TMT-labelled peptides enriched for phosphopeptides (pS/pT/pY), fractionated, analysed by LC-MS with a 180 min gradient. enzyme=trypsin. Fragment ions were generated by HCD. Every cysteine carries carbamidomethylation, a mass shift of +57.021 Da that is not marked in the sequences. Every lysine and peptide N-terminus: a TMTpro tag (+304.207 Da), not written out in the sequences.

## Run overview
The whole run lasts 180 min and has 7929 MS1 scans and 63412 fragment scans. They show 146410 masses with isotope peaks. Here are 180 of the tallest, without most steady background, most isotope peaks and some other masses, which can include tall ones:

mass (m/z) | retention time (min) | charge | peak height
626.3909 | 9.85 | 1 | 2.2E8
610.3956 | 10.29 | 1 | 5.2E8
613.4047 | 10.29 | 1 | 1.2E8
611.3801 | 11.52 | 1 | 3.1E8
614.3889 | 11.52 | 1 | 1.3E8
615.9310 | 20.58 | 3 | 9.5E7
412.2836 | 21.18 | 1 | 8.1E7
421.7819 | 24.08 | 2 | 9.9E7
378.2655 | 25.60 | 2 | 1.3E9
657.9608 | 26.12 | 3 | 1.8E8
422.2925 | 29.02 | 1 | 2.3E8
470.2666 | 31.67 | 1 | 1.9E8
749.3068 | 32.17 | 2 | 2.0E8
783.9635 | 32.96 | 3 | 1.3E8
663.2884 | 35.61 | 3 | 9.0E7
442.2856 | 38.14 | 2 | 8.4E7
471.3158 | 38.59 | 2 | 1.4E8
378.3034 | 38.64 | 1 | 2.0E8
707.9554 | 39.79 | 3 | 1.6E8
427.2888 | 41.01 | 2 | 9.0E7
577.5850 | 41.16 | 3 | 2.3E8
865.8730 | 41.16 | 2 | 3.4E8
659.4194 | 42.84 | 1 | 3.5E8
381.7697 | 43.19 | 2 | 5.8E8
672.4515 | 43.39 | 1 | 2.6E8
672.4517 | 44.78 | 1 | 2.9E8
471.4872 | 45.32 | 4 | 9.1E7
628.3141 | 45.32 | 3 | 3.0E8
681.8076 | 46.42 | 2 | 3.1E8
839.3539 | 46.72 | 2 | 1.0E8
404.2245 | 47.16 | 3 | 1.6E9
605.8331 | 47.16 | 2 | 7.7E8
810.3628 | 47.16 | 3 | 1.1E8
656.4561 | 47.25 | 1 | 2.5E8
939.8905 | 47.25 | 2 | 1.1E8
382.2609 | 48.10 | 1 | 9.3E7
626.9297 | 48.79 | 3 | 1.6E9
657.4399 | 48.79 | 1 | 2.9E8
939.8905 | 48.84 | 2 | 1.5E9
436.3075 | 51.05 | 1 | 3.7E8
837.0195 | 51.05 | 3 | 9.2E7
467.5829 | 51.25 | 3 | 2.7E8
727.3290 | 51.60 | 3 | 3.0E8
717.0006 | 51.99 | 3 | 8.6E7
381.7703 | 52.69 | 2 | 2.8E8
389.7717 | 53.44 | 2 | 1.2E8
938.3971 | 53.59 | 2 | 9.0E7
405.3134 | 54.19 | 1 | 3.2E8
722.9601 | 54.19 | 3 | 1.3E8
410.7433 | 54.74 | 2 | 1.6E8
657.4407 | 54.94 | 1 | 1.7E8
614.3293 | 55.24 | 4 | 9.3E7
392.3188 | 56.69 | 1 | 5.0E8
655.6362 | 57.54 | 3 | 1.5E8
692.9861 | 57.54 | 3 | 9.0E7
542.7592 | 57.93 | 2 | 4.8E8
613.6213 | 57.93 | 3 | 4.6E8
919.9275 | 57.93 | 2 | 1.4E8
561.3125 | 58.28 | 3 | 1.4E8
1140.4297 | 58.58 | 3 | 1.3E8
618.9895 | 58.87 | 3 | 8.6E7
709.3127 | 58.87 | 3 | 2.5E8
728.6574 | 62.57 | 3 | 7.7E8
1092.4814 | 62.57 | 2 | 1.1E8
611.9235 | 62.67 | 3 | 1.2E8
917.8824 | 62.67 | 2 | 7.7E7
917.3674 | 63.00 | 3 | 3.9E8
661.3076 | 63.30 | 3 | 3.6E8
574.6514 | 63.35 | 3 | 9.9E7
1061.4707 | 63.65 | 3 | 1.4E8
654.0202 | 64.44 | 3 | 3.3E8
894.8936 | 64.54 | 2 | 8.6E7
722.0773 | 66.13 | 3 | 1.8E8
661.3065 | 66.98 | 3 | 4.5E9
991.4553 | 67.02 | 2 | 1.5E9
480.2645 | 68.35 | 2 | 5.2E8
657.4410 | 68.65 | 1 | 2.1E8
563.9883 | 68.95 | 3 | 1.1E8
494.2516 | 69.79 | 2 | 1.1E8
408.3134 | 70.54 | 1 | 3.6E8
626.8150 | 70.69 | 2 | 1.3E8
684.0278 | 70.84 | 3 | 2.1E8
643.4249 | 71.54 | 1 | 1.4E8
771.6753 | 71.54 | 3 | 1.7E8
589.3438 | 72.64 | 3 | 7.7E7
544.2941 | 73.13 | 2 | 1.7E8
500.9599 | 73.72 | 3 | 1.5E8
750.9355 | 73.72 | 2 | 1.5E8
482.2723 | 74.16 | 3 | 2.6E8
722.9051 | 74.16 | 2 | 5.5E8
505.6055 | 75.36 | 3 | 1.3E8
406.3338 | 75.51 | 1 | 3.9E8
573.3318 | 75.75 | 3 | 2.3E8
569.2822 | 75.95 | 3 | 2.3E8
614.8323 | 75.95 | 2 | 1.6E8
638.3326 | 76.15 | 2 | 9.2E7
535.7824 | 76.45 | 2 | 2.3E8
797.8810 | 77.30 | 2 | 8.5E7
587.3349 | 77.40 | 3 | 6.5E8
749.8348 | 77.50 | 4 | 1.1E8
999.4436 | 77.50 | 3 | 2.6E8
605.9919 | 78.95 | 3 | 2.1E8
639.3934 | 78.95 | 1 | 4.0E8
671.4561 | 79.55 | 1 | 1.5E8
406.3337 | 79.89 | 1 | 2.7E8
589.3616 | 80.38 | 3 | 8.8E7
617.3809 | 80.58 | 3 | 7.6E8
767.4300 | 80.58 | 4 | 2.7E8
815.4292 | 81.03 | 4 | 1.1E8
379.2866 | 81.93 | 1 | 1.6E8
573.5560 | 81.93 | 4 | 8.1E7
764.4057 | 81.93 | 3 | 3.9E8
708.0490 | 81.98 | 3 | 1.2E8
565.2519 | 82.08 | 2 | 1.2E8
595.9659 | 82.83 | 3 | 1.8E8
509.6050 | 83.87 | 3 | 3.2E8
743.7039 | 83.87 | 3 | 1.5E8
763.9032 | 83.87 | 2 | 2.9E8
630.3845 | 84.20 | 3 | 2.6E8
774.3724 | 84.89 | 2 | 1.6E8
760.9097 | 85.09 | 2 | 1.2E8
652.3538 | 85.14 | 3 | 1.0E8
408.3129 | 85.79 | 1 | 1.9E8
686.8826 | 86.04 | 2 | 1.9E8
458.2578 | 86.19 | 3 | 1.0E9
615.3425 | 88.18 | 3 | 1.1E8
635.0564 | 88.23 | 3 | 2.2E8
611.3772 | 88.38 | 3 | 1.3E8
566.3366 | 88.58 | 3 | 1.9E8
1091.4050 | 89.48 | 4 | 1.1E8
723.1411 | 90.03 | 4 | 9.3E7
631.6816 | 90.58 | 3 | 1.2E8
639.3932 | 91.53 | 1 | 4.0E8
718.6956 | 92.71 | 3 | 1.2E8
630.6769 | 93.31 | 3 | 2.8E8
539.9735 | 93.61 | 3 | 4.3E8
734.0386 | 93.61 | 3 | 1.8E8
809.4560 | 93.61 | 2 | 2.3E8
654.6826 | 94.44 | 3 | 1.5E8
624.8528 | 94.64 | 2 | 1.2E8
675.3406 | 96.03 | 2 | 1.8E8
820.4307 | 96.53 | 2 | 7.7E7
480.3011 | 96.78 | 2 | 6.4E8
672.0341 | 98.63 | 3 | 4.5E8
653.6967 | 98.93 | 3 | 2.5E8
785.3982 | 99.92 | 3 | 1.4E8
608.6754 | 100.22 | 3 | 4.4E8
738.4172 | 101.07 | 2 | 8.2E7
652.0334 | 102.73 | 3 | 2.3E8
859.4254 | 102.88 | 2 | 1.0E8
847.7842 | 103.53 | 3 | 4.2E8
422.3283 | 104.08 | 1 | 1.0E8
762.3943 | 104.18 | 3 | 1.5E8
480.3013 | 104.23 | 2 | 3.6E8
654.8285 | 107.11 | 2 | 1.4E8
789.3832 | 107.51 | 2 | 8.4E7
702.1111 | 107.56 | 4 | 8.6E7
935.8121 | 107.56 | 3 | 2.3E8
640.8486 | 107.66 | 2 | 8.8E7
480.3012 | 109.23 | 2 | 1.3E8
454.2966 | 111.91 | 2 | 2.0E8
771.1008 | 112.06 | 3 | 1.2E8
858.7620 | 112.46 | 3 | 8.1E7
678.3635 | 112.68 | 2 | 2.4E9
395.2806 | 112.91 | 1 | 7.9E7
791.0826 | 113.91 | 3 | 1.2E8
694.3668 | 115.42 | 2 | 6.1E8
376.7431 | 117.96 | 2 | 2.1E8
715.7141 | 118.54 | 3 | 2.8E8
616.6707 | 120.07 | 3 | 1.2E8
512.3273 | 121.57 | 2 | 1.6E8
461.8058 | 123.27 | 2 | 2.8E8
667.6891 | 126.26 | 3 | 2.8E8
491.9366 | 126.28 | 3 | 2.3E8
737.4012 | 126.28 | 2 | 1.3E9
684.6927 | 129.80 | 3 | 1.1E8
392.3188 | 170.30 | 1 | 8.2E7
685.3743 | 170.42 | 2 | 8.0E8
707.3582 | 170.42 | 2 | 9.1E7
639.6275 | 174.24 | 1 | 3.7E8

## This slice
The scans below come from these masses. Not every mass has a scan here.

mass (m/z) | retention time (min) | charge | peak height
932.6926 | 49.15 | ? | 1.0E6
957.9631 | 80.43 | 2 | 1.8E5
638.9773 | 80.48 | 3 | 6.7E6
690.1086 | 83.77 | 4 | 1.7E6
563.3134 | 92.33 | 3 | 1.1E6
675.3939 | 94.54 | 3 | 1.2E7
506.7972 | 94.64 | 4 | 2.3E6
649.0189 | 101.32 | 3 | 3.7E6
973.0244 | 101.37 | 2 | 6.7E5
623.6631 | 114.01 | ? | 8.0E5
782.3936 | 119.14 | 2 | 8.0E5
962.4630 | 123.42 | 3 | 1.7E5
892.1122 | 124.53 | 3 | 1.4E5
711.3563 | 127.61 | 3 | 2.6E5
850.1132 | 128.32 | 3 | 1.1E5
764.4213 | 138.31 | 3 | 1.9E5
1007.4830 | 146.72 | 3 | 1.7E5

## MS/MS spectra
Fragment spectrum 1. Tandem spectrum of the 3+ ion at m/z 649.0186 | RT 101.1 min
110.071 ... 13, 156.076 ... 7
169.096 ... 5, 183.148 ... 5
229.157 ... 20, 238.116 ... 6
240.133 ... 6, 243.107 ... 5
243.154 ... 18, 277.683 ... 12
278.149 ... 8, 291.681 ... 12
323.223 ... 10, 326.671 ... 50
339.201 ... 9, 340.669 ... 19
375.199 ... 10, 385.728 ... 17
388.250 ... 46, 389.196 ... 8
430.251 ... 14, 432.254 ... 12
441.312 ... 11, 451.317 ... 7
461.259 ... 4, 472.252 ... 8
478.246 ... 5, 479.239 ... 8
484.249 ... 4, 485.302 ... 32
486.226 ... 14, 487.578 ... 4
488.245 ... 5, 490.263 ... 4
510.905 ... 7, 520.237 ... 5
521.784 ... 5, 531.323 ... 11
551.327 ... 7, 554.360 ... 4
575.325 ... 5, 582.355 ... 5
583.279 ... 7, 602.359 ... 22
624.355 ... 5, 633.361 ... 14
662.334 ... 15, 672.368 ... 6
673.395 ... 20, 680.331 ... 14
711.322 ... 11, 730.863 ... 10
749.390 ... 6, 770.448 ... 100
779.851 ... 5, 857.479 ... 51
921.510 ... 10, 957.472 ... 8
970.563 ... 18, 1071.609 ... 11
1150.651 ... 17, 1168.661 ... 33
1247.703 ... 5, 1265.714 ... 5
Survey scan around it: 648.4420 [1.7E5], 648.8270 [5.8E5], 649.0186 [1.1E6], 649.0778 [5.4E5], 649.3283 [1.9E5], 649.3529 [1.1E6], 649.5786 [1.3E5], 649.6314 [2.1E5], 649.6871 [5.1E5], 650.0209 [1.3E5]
Annotated peaks:
int PA 169.096
int PAA 240.133
int PAAV 339.201
y8(2+) 385.728
y4 432.254
b2-H3PO4 485.302
b1 486.226
int PPPPT 490.263
y5 531.323
b3-H3PO4 582.355
b2 583.279
y6 602.359
y13-H2O(2+) 624.355
y13(2+) 633.361
y7 673.395
b3 680.331
y8 770.448
y9 857.479
b6-H2O 957.472
y10 970.563
y11 1071.609
y12-H2O 1150.651
y12 1168.661
y13-H2O 1247.703
y13 1265.714
Matches: {"T[Phospho]PPPPTLSPAAVTVGR": 0.99}

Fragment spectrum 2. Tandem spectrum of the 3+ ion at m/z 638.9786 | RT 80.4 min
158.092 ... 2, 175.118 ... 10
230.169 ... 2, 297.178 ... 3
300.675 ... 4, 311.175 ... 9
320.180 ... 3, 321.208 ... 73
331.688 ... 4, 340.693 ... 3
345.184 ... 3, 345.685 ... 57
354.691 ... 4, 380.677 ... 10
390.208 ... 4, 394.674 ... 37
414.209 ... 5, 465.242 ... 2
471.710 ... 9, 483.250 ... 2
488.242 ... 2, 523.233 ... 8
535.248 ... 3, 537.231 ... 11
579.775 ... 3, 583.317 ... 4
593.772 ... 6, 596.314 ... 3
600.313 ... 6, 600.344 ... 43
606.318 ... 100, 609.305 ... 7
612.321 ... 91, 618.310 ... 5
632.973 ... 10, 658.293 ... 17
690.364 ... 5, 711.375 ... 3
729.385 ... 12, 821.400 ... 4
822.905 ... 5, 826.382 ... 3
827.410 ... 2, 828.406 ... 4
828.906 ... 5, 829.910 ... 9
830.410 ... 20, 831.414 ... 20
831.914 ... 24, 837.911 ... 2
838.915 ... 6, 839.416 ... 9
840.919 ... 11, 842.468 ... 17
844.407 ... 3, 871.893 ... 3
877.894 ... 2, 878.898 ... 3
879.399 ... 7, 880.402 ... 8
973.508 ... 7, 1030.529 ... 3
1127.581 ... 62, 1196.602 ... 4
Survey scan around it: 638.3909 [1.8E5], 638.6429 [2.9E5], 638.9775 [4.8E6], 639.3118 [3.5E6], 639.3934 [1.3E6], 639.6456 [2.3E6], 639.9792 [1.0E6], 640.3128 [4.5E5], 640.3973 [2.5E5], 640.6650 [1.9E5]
Annotated peaks:
y1-NH3 158.092
y1 175.118
y6(2+) 300.675
b2(2+) 311.175
b3-H3PO4(2+) 345.685
y4 390.208
b3(2+) 394.674
b1 465.242
b5(2+) 471.710
b6-H3PO4(2+) 488.242
b6(2+) 537.231
y6-NH3 583.317
b7(2+) 593.772
y6 600.344
precursor-H3PO4(3+) 606.318
b8-H3PO4(2+) 609.305
precursor-H2O(3+) 632.973
b8(2+) 658.293
b3-H3PO4 690.364
y7-H2O 711.375
y7 729.385
b12-H2O(2+) 826.382
y8 842.468
y9 973.508
y10 1030.529
y11 1127.581
y12-H3PO4 1196.602
Matches: {"CRS[Phospho]PGMLEPLGSAR": 0.99}

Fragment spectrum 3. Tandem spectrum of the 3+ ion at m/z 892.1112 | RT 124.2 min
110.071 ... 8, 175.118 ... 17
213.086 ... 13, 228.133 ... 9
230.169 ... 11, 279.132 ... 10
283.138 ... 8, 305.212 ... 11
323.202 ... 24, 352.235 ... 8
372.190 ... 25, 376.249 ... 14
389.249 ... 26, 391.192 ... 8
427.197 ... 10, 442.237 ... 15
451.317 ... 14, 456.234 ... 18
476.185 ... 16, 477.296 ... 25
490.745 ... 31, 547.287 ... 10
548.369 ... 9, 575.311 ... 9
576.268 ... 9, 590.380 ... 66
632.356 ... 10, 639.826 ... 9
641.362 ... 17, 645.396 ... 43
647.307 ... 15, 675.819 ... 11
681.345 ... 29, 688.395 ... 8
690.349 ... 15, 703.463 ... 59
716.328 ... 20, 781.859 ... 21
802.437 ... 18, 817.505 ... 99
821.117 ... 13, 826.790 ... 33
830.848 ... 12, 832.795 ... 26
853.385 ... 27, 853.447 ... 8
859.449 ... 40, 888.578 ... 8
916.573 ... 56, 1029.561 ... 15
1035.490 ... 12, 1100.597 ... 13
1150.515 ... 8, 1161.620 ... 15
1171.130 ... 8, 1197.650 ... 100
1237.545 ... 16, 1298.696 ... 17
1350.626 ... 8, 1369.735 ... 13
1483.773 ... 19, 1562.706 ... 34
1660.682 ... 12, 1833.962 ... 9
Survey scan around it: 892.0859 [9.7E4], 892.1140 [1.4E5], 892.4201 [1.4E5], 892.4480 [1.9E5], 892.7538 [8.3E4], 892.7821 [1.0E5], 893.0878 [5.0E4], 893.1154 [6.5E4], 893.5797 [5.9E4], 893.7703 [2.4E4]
Annotated peaks:
y1 175.118
int PAN 283.138
cleaved tag 305.212
b3-H3PO4(2+) 323.202
b3(2+) 372.190
y3 389.249
b5(2+) 456.234
b6-H3PO4(2+) 490.745
b7-H3PO4(2+) 547.287
y5 575.311
b9-H3PO4(2+) 639.826
b3-H3PO4 645.396
y6 688.395
b10-H3PO4(2+) 690.349
y7 802.437
precursor-H3PO4(3+) 859.449
y9 1029.561
y10 1100.597
y11 1197.650
y12 1298.696
y13 1369.735
y14 1483.773
y18-H3PO4 1833.962
Matches: {"TRT[Phospho]PAS[Phospho]INATPANINLADLTR": 0.70, "T[Phospho]RTPAS[Phospho]INATPANINLADLTR": 0.30}
The fragments leave the site open.

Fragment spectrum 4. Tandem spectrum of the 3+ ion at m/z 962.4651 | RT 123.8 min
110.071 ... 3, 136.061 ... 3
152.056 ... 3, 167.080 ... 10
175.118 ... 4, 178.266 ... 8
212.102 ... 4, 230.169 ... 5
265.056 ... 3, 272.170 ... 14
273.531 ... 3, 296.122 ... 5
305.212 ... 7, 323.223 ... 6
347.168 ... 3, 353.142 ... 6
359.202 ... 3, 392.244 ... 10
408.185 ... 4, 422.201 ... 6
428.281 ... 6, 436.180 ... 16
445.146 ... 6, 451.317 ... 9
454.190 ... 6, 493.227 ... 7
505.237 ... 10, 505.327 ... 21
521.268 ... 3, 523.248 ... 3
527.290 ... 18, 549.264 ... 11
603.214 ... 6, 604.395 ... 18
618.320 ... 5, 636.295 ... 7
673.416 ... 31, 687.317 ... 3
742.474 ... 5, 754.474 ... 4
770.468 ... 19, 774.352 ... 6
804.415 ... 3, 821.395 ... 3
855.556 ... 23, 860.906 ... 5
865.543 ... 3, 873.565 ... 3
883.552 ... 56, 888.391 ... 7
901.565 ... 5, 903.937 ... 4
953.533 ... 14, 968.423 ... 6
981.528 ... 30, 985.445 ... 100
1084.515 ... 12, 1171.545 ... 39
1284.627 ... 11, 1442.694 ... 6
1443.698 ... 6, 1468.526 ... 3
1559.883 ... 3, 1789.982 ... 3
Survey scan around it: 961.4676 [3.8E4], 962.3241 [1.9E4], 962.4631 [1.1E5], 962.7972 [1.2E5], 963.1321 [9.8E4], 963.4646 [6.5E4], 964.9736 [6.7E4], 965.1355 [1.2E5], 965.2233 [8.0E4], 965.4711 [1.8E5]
Annotated peaks:
y1 175.118
int PN 212.102
int S[Phospho]P 265.056
y2 272.170
cleaved tag 305.212
y3 359.202
b1 392.244
y9(2+) 493.227
b2 505.327
y5 527.290
b3 604.395
b4-H3PO4 673.416
y6 687.317
b5-H3PO4 770.468
y7 774.352
b6-H3PO4 883.552
y8 888.391
y18-H3PO4(2+) 903.937
a6 953.533
y9-NH3 968.423
b6 981.528
y9 985.445
y10 1084.515
y11 1171.545
y12 1284.627
y14 1442.694
y14 13C 1443.698
Matches: {"SLVS[Phospho]PIPS[Phospho]PTGTISVPNSCPASPR": 0.90, "SLVS[Phospho]PIPSPT[Phospho]GTISVPNSCPASPR": 0.05}
The fragments leave the site open.

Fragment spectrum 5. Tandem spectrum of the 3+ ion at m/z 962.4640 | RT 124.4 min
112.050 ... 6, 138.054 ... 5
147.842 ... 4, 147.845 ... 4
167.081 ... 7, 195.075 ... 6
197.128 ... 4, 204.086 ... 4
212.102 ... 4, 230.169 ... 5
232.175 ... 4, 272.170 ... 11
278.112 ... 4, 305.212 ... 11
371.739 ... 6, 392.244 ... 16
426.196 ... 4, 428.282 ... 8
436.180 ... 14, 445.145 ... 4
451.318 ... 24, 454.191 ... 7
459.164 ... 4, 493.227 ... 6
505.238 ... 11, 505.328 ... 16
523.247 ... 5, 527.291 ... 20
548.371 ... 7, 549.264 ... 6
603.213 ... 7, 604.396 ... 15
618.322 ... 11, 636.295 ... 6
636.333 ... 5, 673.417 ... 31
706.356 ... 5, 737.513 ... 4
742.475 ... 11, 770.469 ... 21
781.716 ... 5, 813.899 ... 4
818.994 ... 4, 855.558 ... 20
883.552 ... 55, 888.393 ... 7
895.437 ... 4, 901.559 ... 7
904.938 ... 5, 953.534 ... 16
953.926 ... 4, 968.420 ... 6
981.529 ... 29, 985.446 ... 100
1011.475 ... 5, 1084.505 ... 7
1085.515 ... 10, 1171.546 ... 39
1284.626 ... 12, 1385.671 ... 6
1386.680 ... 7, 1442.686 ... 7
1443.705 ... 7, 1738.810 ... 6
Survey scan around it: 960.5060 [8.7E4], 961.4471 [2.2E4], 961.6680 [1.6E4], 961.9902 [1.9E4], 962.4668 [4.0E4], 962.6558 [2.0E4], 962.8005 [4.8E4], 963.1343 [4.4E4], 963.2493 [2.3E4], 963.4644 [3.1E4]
Same precursor as scan 4. The peaks in common include that scan's y5, y8, y9, y9(2+), y10, y11, y12 and y14.
Annotated peaks:
int VP 197.128
int PN 212.102
y2 272.170
cleaved tag 305.212
b1 392.244
int PNSC 459.164
y9(2+) 493.227
b2 505.328
y5 527.291
b3 604.396
b4-H3PO4 673.417
b5-H3PO4 770.469
b6-H3PO4 883.552
y8 888.393
a6 953.534
y9-NH3 968.420
b6 981.529
y9 985.446
y10 1084.505
y11 1171.546
y12 1284.626
y13 1385.671
y13 13C 1386.680
y14 1442.686
Matches: {"SLVS[Phospho]PIPS[Phospho]PTGTISVPNSCPASPR": 0.90, "SLVS[Phospho]PIPSPT[Phospho]GTISVPNSCPASPR": 0.05}
The fragments leave the site open.

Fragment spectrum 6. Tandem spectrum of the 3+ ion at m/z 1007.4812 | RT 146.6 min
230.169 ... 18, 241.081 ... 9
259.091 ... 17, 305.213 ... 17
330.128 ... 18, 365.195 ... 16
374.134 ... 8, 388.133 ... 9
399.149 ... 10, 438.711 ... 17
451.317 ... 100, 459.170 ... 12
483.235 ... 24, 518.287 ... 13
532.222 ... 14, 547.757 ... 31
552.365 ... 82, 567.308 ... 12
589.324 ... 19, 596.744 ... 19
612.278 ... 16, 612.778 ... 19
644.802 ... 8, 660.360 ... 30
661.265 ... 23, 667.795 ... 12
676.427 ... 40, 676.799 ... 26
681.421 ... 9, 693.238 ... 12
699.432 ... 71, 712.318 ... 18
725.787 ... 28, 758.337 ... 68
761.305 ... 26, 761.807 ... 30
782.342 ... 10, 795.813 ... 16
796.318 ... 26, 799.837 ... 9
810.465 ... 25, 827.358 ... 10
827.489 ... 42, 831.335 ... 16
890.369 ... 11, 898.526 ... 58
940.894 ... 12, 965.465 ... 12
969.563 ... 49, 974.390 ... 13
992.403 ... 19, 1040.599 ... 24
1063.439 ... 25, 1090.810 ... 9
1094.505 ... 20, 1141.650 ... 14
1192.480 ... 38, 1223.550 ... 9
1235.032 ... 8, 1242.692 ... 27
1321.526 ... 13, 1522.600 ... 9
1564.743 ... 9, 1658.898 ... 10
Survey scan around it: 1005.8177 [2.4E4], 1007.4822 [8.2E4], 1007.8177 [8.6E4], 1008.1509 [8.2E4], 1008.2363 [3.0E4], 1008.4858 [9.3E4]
Annotated peaks:
int EE-H2O 241.081
int EE 259.091
cleaved tag 305.213
int AEE 330.128
int EEE 388.133
y1 451.317
int AEEE 459.170
b3-H3PO4 518.287
y2 552.365
b4-H3PO4 589.324
b5-H3PO4 660.360
y3-H2O 681.421
y3 699.432
b5 758.337
y4-NH3 810.465
b6-H2O 827.358
y4 827.489
y5 898.526
b8-H3PO4 965.465
y6 969.563
b7-H2O 974.390
b7 992.403
y7 1040.599
b8 1063.439
b9-H3PO4 1094.505
y8 1141.650
b9 1192.480
b10-H3PO4 1223.550
y9 1242.692
b10 1321.526
Matches: {"S[Phospho]GSAASM[Oxidation]AEEEASAVTTAAAQFTK": 0.65, "SGS[Phospho]AASM[Oxidation]AEEEASAVTTAAAQFTK": 0.30}
The fragments leave the site open.

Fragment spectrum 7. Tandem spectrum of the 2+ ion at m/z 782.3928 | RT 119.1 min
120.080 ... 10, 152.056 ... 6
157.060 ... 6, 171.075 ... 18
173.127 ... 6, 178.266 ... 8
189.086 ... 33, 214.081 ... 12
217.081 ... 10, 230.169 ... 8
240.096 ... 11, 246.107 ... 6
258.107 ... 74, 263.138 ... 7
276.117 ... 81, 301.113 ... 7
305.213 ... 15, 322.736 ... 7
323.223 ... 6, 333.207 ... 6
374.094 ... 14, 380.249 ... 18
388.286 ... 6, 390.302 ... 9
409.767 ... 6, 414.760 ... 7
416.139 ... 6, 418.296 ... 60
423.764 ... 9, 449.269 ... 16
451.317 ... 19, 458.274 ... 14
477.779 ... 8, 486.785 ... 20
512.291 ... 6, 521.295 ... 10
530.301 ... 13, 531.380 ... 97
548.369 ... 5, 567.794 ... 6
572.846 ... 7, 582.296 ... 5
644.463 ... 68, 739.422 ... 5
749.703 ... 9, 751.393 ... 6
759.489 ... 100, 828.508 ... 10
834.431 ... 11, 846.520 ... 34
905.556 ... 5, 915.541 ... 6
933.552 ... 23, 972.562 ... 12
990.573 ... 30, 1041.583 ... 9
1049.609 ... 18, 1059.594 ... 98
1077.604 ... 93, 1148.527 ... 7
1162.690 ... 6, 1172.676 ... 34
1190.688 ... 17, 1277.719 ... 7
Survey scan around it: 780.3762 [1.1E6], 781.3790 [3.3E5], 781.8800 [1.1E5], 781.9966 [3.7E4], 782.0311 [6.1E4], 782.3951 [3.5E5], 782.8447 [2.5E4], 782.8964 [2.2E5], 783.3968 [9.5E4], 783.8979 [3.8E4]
Annotated peaks:
y2-H3PO4 189.086
y3-H3PO4 276.117
cleaved tag 305.213
y3 374.094
a1 390.302
b1 418.296
b2 531.380
b3 644.463
b4 759.489
b5-H2O 828.508
b5 846.520
a6 905.556
b6-H2O 915.541
b6 933.552
b7-H2O 972.562
b7 990.573
a8 1049.609
b8-H2O 1059.594
b8 1077.604
a9 1162.690
b9-H2O 1172.676
b9 1190.688
b10 1277.719
Matches: {"LIIDSSGSISS[Phospho]T": 0.90, "LIIDSSGSISST[Phospho]": 0.05}
The fragments leave the site open.

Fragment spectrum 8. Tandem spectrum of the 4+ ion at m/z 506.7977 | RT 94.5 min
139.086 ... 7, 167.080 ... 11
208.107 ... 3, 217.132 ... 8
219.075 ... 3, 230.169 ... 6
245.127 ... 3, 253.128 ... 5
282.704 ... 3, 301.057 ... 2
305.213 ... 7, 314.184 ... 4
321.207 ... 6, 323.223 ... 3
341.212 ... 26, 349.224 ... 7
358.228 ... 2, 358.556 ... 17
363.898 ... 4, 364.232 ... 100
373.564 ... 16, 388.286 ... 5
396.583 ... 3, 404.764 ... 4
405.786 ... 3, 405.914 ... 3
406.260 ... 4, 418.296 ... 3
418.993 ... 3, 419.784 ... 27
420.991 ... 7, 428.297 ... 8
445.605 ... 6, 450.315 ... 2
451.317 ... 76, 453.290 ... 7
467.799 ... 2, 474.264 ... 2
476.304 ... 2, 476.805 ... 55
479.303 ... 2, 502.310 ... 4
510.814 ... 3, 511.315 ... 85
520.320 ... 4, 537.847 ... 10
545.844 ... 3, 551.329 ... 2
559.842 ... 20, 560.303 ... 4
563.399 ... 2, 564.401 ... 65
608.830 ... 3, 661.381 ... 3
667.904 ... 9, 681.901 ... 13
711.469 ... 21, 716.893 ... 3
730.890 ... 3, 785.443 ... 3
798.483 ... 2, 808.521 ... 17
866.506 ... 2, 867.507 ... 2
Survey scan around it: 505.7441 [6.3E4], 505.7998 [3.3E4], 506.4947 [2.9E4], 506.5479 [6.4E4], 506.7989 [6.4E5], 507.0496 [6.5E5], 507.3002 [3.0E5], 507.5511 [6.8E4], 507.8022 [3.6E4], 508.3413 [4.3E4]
Annotated peaks:
int PF-CO 217.132
int PF 245.127
y2(2+) 282.704
cleaved tag 305.213
y4(2+) 404.764
b1 406.260
b2(2+) 419.784
y1 451.317
y5(2+) 453.290
b3-H2O(2+) 467.799
b3(2+) 476.805
b4-H3PO4(2+) 511.315
b5-H3PO4(2+) 559.842
b4(2+) 560.303
y2 564.401
b5(2+) 608.830
b7-H3PO4(2+) 681.901
y3 711.469
b7(2+) 730.890
y4 808.521
Matches: {"TKNS[Phospho]PPFLK": 0.95}

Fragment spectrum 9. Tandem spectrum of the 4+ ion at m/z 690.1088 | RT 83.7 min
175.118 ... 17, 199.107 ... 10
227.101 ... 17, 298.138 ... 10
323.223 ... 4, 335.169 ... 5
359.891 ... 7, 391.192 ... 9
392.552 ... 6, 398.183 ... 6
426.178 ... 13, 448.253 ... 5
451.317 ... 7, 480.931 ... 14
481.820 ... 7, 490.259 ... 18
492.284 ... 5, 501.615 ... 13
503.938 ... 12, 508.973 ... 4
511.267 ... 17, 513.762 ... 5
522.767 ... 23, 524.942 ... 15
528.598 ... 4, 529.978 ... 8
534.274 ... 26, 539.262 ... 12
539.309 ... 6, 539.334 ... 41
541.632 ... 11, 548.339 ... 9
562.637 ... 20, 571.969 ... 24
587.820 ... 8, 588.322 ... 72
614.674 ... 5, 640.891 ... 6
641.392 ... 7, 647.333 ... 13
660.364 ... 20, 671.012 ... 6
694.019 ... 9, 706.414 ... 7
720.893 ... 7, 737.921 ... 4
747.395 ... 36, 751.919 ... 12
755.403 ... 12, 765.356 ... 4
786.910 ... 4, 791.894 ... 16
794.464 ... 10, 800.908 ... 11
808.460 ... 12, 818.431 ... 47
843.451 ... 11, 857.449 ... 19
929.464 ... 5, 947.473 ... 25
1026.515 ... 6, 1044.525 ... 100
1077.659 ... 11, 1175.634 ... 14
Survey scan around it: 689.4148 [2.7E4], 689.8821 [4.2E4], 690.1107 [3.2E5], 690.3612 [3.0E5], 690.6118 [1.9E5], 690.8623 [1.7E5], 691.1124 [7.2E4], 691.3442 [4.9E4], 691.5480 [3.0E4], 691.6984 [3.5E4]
Annotated peaks:
y1 175.118
int PE-CO 199.107
int PE 227.101
int PEA 298.138
y3 391.192
b4(3+) 392.552
int PPAC 426.178
b7(3+) 480.931
b3-H3PO4(2+) 481.820
y4 490.259
y10-H2O(2+) 513.762
y10(2+) 522.767
b8(3+) 534.274
int PPACL 539.262
b4-H3PO4(2+) 539.334
b9(3+) 571.969
b4(2+) 588.322
b11(3+) 647.333
y6 660.364
b12(3+) 671.012
b7(2+) 720.893
y7 747.395
b8-H3PO4(2+) 751.919
y15(2+) 791.894
b8(2+) 800.908
b9-H3PO4(2+) 808.460
y8 818.431
b9(2+) 857.449
y9-H2O 929.464
y9 947.473
y10-H2O 1026.515
y10 1044.525
b4-H3PO4 1077.659
b4 1175.634
Matches: {"RKS[Phospho]DPPACLPEASAVVTDR": 0.98}

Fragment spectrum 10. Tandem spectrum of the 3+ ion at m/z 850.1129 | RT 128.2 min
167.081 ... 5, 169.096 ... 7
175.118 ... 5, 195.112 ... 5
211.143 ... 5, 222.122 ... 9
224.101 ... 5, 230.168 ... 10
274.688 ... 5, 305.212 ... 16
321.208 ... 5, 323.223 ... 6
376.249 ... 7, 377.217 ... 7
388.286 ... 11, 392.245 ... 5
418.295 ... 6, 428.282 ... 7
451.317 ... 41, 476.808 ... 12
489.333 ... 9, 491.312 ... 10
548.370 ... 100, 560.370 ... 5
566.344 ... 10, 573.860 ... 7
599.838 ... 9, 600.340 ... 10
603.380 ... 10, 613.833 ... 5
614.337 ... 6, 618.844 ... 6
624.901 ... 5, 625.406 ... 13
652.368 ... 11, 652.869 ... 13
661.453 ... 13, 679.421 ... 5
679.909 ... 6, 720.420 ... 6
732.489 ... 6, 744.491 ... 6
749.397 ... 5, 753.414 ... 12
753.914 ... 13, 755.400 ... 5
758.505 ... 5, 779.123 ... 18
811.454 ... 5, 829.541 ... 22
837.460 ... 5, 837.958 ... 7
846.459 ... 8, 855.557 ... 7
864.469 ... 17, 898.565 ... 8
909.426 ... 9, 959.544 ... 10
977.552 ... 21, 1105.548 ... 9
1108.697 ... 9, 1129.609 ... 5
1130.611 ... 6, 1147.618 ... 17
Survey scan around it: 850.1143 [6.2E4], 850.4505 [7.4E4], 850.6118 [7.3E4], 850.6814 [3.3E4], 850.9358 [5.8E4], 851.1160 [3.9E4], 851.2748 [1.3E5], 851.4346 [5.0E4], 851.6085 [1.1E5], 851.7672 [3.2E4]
Annotated peaks:
int PA 169.096
int PP 195.112
int PL 211.143
y2(2+) 274.688
cleaved tag 305.212
b1 376.249
y1 451.317
b2 489.333
y2 548.370
y9-H3PO4(2+) 603.380
y9(2+) 652.368
y9(2+) 13C 652.869
y3 661.453
b5 720.420
y4 732.489
y5 829.541
y13-H3PO4(2+) 837.460
y13-H3PO4(2+) 13C 837.958
b7-H2O 846.459
b7 864.469
y6-H3PO4 898.565
b8-H2O 959.544
b8 977.552
y8-H3PO4 1108.697
b10-H3PO4 1147.618
Matches: {"ALSSGGSITS[Phospho]PPLS[Phospho]PALPK": 0.95, "ALSSGGSIT[Phospho]SPPLS[Phospho]PALPK": 0.05}
The fragments leave the site open.

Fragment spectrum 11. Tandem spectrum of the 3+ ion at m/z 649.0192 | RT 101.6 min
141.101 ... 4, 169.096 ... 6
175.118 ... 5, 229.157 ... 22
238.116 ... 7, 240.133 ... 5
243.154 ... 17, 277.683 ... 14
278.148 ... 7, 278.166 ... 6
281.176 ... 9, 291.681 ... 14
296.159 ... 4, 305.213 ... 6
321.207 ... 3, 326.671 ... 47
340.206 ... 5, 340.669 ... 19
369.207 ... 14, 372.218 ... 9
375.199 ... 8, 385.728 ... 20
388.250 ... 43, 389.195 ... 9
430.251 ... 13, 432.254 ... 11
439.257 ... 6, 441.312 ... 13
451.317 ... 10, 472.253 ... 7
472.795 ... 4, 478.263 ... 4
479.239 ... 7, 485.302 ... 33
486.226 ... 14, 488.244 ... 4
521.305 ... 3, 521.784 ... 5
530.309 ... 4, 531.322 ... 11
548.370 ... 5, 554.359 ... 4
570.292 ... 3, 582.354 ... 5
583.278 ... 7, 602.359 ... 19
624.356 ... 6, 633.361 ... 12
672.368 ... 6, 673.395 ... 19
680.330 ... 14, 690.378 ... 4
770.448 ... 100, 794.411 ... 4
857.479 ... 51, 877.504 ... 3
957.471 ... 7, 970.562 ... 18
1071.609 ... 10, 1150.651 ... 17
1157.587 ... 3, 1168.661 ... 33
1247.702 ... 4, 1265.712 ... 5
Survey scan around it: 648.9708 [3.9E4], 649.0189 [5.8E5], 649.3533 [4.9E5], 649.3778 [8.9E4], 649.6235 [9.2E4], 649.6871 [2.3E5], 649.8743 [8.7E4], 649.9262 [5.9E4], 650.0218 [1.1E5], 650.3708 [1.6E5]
The same precursor as scan 1. Recurring here: that scan's y8, y8(2+), y9, y10, y11, y12, y13 and y13(2+).
Annotated peaks:
int PA-CO 141.101
int PA 169.096
y1 175.118
int PAA 240.133
int PPT-H2O 278.148
int PPT 296.159
cleaved tag 305.213
y8(2+) 385.728
y4 432.254
b2-H3PO4 485.302
b1 486.226
y5 531.322
b3-H3PO4 582.354
b2 583.278
y6 602.359
y13-H2O(2+) 624.356
y13(2+) 633.361
y7 673.395
b3 680.330
y8 770.448
y9 857.479
b6-H3PO4 877.504
b6-H2O 957.471
y10 970.562
y11 1071.609
y12-H2O 1150.651
b8-H2O 1157.587
y12 1168.661
y13-H2O 1247.702
y13 1265.712
Matches: {"T[Phospho]PPPPTLSPAAVTVGR": 0.99}

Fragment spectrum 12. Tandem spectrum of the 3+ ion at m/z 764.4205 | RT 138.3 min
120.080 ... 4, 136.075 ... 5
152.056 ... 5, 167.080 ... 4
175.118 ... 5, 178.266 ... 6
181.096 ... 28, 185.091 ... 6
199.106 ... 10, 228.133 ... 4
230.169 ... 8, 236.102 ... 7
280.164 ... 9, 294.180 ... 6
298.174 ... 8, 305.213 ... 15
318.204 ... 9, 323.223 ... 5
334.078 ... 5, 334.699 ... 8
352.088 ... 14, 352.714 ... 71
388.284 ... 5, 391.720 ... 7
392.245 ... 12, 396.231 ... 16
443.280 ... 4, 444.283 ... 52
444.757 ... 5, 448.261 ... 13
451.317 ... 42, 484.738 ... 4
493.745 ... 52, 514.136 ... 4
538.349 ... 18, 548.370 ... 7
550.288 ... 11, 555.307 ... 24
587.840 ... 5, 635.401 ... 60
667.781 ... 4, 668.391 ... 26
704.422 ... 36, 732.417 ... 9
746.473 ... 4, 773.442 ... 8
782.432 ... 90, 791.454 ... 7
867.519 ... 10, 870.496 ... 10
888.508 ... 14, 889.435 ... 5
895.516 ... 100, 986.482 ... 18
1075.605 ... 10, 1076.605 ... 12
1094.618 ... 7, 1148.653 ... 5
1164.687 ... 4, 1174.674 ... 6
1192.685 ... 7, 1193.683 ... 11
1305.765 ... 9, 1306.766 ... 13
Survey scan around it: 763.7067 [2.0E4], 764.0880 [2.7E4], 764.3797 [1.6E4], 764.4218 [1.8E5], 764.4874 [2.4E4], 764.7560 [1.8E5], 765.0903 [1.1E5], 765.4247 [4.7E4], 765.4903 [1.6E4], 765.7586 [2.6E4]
Annotated peaks:
Imm-Y 136.075
int PS-H2O 167.080
int PT-H2O 181.096
int PS 185.091
int PT 199.106
int IN 228.133
int PTV-H2O 280.164
int PTV 298.174
cleaved tag 305.213
y3(2+) 318.204
int PSS[Phospho]-H2O 334.078
int PSS[Phospho] 352.088
y4-H3PO4(2+) 352.714
b1 392.245
y5-H3PO4(2+) 396.231
y6-H3PO4(2+) 444.757
y1 451.317
y6-H2O(2+) 484.738
y6(2+) 493.745
y2 538.349
y7(2+) 550.288
b2 555.307
y3 635.401
b3 668.391
y4-H3PO4 704.422
b4 782.432
y5-H3PO4 791.454
a5 867.519
y6-H3PO4 888.508
y5 889.435
b5 895.516
y6 986.482
b7-H2O 1075.605
b7-H2O 13C 1076.605
a8 1164.687
b8-H2O 1174.674
b8 1192.685
b9 1305.765
b9 13C 1306.766
Matches: {"SYINLPTVLPSS[Phospho]PSK": 0.95}

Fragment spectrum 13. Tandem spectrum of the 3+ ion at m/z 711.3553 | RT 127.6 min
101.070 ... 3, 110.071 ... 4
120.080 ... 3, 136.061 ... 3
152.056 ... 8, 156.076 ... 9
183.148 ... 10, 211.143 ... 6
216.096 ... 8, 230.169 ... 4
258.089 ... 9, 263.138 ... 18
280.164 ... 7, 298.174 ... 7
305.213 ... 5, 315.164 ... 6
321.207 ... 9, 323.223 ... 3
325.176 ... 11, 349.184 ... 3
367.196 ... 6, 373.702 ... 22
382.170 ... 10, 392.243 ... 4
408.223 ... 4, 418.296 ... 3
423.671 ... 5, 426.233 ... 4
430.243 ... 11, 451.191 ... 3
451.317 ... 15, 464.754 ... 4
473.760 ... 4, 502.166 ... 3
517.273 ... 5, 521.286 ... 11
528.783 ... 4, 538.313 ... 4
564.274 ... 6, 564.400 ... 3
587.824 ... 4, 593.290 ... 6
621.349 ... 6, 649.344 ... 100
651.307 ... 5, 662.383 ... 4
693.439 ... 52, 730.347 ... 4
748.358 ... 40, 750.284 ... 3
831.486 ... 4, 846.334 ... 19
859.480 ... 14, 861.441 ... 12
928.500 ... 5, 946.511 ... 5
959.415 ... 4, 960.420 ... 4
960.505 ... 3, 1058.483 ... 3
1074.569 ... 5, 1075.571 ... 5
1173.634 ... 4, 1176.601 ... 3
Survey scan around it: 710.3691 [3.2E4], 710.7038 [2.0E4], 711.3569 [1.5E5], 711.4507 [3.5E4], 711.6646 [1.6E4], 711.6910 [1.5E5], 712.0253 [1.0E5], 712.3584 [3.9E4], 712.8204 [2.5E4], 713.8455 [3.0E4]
Annotated peaks:
Imm-Q 101.070
Imm-H 110.071
y1 156.076
int PL-CO 183.148
int PL 211.143
int SQ 216.096
int PLS-H2O 280.164
int PLS 298.174
cleaved tag 305.213
int SQV 315.164
y3 382.170
b1 392.243
y7(2+) 423.671
int QPLS 426.233
y4-H3PO4 451.191
b2 521.286
y5-H3PO4 564.274
a3 621.349
b3 649.344
y6-H3PO4 651.307
y7-H3PO4 748.358
a5 831.486
y7 846.334
b5 859.480
y8-H3PO4 861.441
b6-H2O 928.500
b6 946.511
y8 959.415
y8 13C 960.420
y9-H3PO4 960.505
y9 1058.483
b7 1074.569
b7 13C 1075.571
b8 1173.634
Matches: {"SEQPLSQVLPSLS[Phospho]PEH": 0.95}

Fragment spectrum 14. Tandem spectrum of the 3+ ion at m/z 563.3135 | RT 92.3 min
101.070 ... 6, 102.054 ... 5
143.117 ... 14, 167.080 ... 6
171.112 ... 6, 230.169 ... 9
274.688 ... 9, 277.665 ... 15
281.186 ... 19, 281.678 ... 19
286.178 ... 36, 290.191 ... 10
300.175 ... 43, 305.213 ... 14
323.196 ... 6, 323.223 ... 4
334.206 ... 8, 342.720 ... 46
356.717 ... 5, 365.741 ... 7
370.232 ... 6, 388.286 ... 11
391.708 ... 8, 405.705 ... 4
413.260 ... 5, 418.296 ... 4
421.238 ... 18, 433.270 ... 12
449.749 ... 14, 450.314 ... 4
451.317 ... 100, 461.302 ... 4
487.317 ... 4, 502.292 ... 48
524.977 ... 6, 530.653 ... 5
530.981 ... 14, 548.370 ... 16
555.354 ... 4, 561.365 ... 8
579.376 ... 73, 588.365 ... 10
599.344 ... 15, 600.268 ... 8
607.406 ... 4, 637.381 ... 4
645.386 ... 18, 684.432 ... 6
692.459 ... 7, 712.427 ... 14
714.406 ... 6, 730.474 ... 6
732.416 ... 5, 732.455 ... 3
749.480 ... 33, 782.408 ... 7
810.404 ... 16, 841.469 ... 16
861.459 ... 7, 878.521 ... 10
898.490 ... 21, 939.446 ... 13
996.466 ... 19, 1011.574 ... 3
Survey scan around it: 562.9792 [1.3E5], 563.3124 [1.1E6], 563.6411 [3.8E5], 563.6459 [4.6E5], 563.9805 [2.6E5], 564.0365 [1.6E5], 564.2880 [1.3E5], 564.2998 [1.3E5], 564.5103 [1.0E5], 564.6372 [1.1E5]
Annotated peaks:
Imm-Q 101.070
Imm-E 102.054
int GL-CO 143.117
int GL 171.112
y2-NH3(2+) 281.678
y2(2+) 290.191
cleaved tag 305.213
b1 433.270
y1 451.317
b2-H3PO4 502.292
precursor-H3PO4(3+) 530.653
y2-H2O 561.365
y2 579.376
b3-H3PO4 599.344
b2 600.268
y3 692.459
b4-H3PO4 712.427
y4-NH3 732.455
y4 749.480
a4 782.408
b4 810.404
b5-H3PO4 841.469
y5 878.521
b6-H3PO4 898.490
b5 939.446
b6 996.466
b7-H3PO4 1011.574
Matches: {"QS[Phospho]PLEGLQK": 0.99}

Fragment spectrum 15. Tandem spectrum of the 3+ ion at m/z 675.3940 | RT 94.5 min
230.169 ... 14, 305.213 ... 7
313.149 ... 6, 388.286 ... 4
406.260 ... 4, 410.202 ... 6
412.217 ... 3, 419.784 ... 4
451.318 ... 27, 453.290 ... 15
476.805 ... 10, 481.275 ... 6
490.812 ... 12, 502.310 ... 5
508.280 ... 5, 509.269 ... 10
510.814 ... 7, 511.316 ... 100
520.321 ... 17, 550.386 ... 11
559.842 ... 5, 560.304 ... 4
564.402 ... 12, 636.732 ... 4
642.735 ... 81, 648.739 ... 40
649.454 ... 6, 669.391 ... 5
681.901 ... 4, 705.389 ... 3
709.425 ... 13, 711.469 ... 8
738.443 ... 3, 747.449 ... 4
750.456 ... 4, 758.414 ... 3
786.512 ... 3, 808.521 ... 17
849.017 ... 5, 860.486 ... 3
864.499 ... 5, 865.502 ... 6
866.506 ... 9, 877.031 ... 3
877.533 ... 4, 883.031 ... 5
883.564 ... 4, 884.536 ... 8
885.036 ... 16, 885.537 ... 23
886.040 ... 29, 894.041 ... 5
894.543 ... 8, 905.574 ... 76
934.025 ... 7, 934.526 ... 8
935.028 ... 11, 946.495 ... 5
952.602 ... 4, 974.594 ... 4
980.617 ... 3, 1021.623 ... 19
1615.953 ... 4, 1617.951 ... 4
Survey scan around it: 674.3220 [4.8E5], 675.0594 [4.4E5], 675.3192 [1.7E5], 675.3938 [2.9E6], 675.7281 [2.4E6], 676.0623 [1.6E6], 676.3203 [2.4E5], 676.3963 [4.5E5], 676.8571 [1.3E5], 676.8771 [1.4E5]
The same neutral mass as scan 8, in a different charge state and at about the same time. Recurring here: scan 8's b2(2+), b3(2+), b4(2+), y1, y2, y3, y4 and y5(2+).
Annotated peaks:
cleaved tag 305.213
b1 406.260
b2(2+) 419.784
y1 451.318
y5(2+) 453.290
b3(2+) 476.805
b4-H3PO4(2+) 511.316
b5-H3PO4(2+) 559.842
b4(2+) 560.304
y2 564.402
precursor-H3PO4(3+) 642.735
precursor-H2O(3+) 669.391
b7-H3PO4(2+) 681.901
y3 711.469
b8-H3PO4(2+) 738.443
y4 808.521
y5 905.574
b3 952.602
y6-H3PO4 974.594
b4-H3PO4 1021.623
Matches: {"TKNS[Phospho]PPFLK": 0.99}

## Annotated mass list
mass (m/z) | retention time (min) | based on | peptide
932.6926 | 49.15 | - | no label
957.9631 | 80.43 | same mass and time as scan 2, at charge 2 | CRS[Phospho]PGMLEPLGSAR
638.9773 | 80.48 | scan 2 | CRS[Phospho]PGMLEPLGSAR
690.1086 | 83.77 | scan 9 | RKS[Phospho]DPPACLPEASAVVTDR
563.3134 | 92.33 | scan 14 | QS[Phospho]PLEGLQK
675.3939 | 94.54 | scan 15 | TKNS[Phospho]PPFLK
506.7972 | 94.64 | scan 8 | TKNS[Phospho]PPFLK
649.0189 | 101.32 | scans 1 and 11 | T[Phospho]PPPPTLSPAAVTVGR
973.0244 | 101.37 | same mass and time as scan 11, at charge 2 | T[Phospho]PPPPTLSPAAVTVGR
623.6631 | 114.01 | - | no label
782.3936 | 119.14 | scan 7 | LIIDSSGSISS[Phospho]T (site uncertain)
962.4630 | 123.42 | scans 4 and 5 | SLVS[Phospho]PIPS[Phospho]PTGTISVPNSCPASPR (site uncertain)
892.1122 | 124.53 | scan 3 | TRT[Phospho]PAS[Phospho]INATPANINLADLTR (site uncertain)
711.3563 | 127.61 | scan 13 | SEQPLSQVLPSLS[Phospho]PEH
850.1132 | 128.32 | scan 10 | ALSSGGSITS[Phospho]PPLS[Phospho]PALPK (site uncertain)
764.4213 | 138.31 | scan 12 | SYINLPTVLPSS[Phospho]PSK
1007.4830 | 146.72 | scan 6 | S[Phospho]GSAASM[Oxidation]AEEEASAVTTAAAQFTK (site uncertain)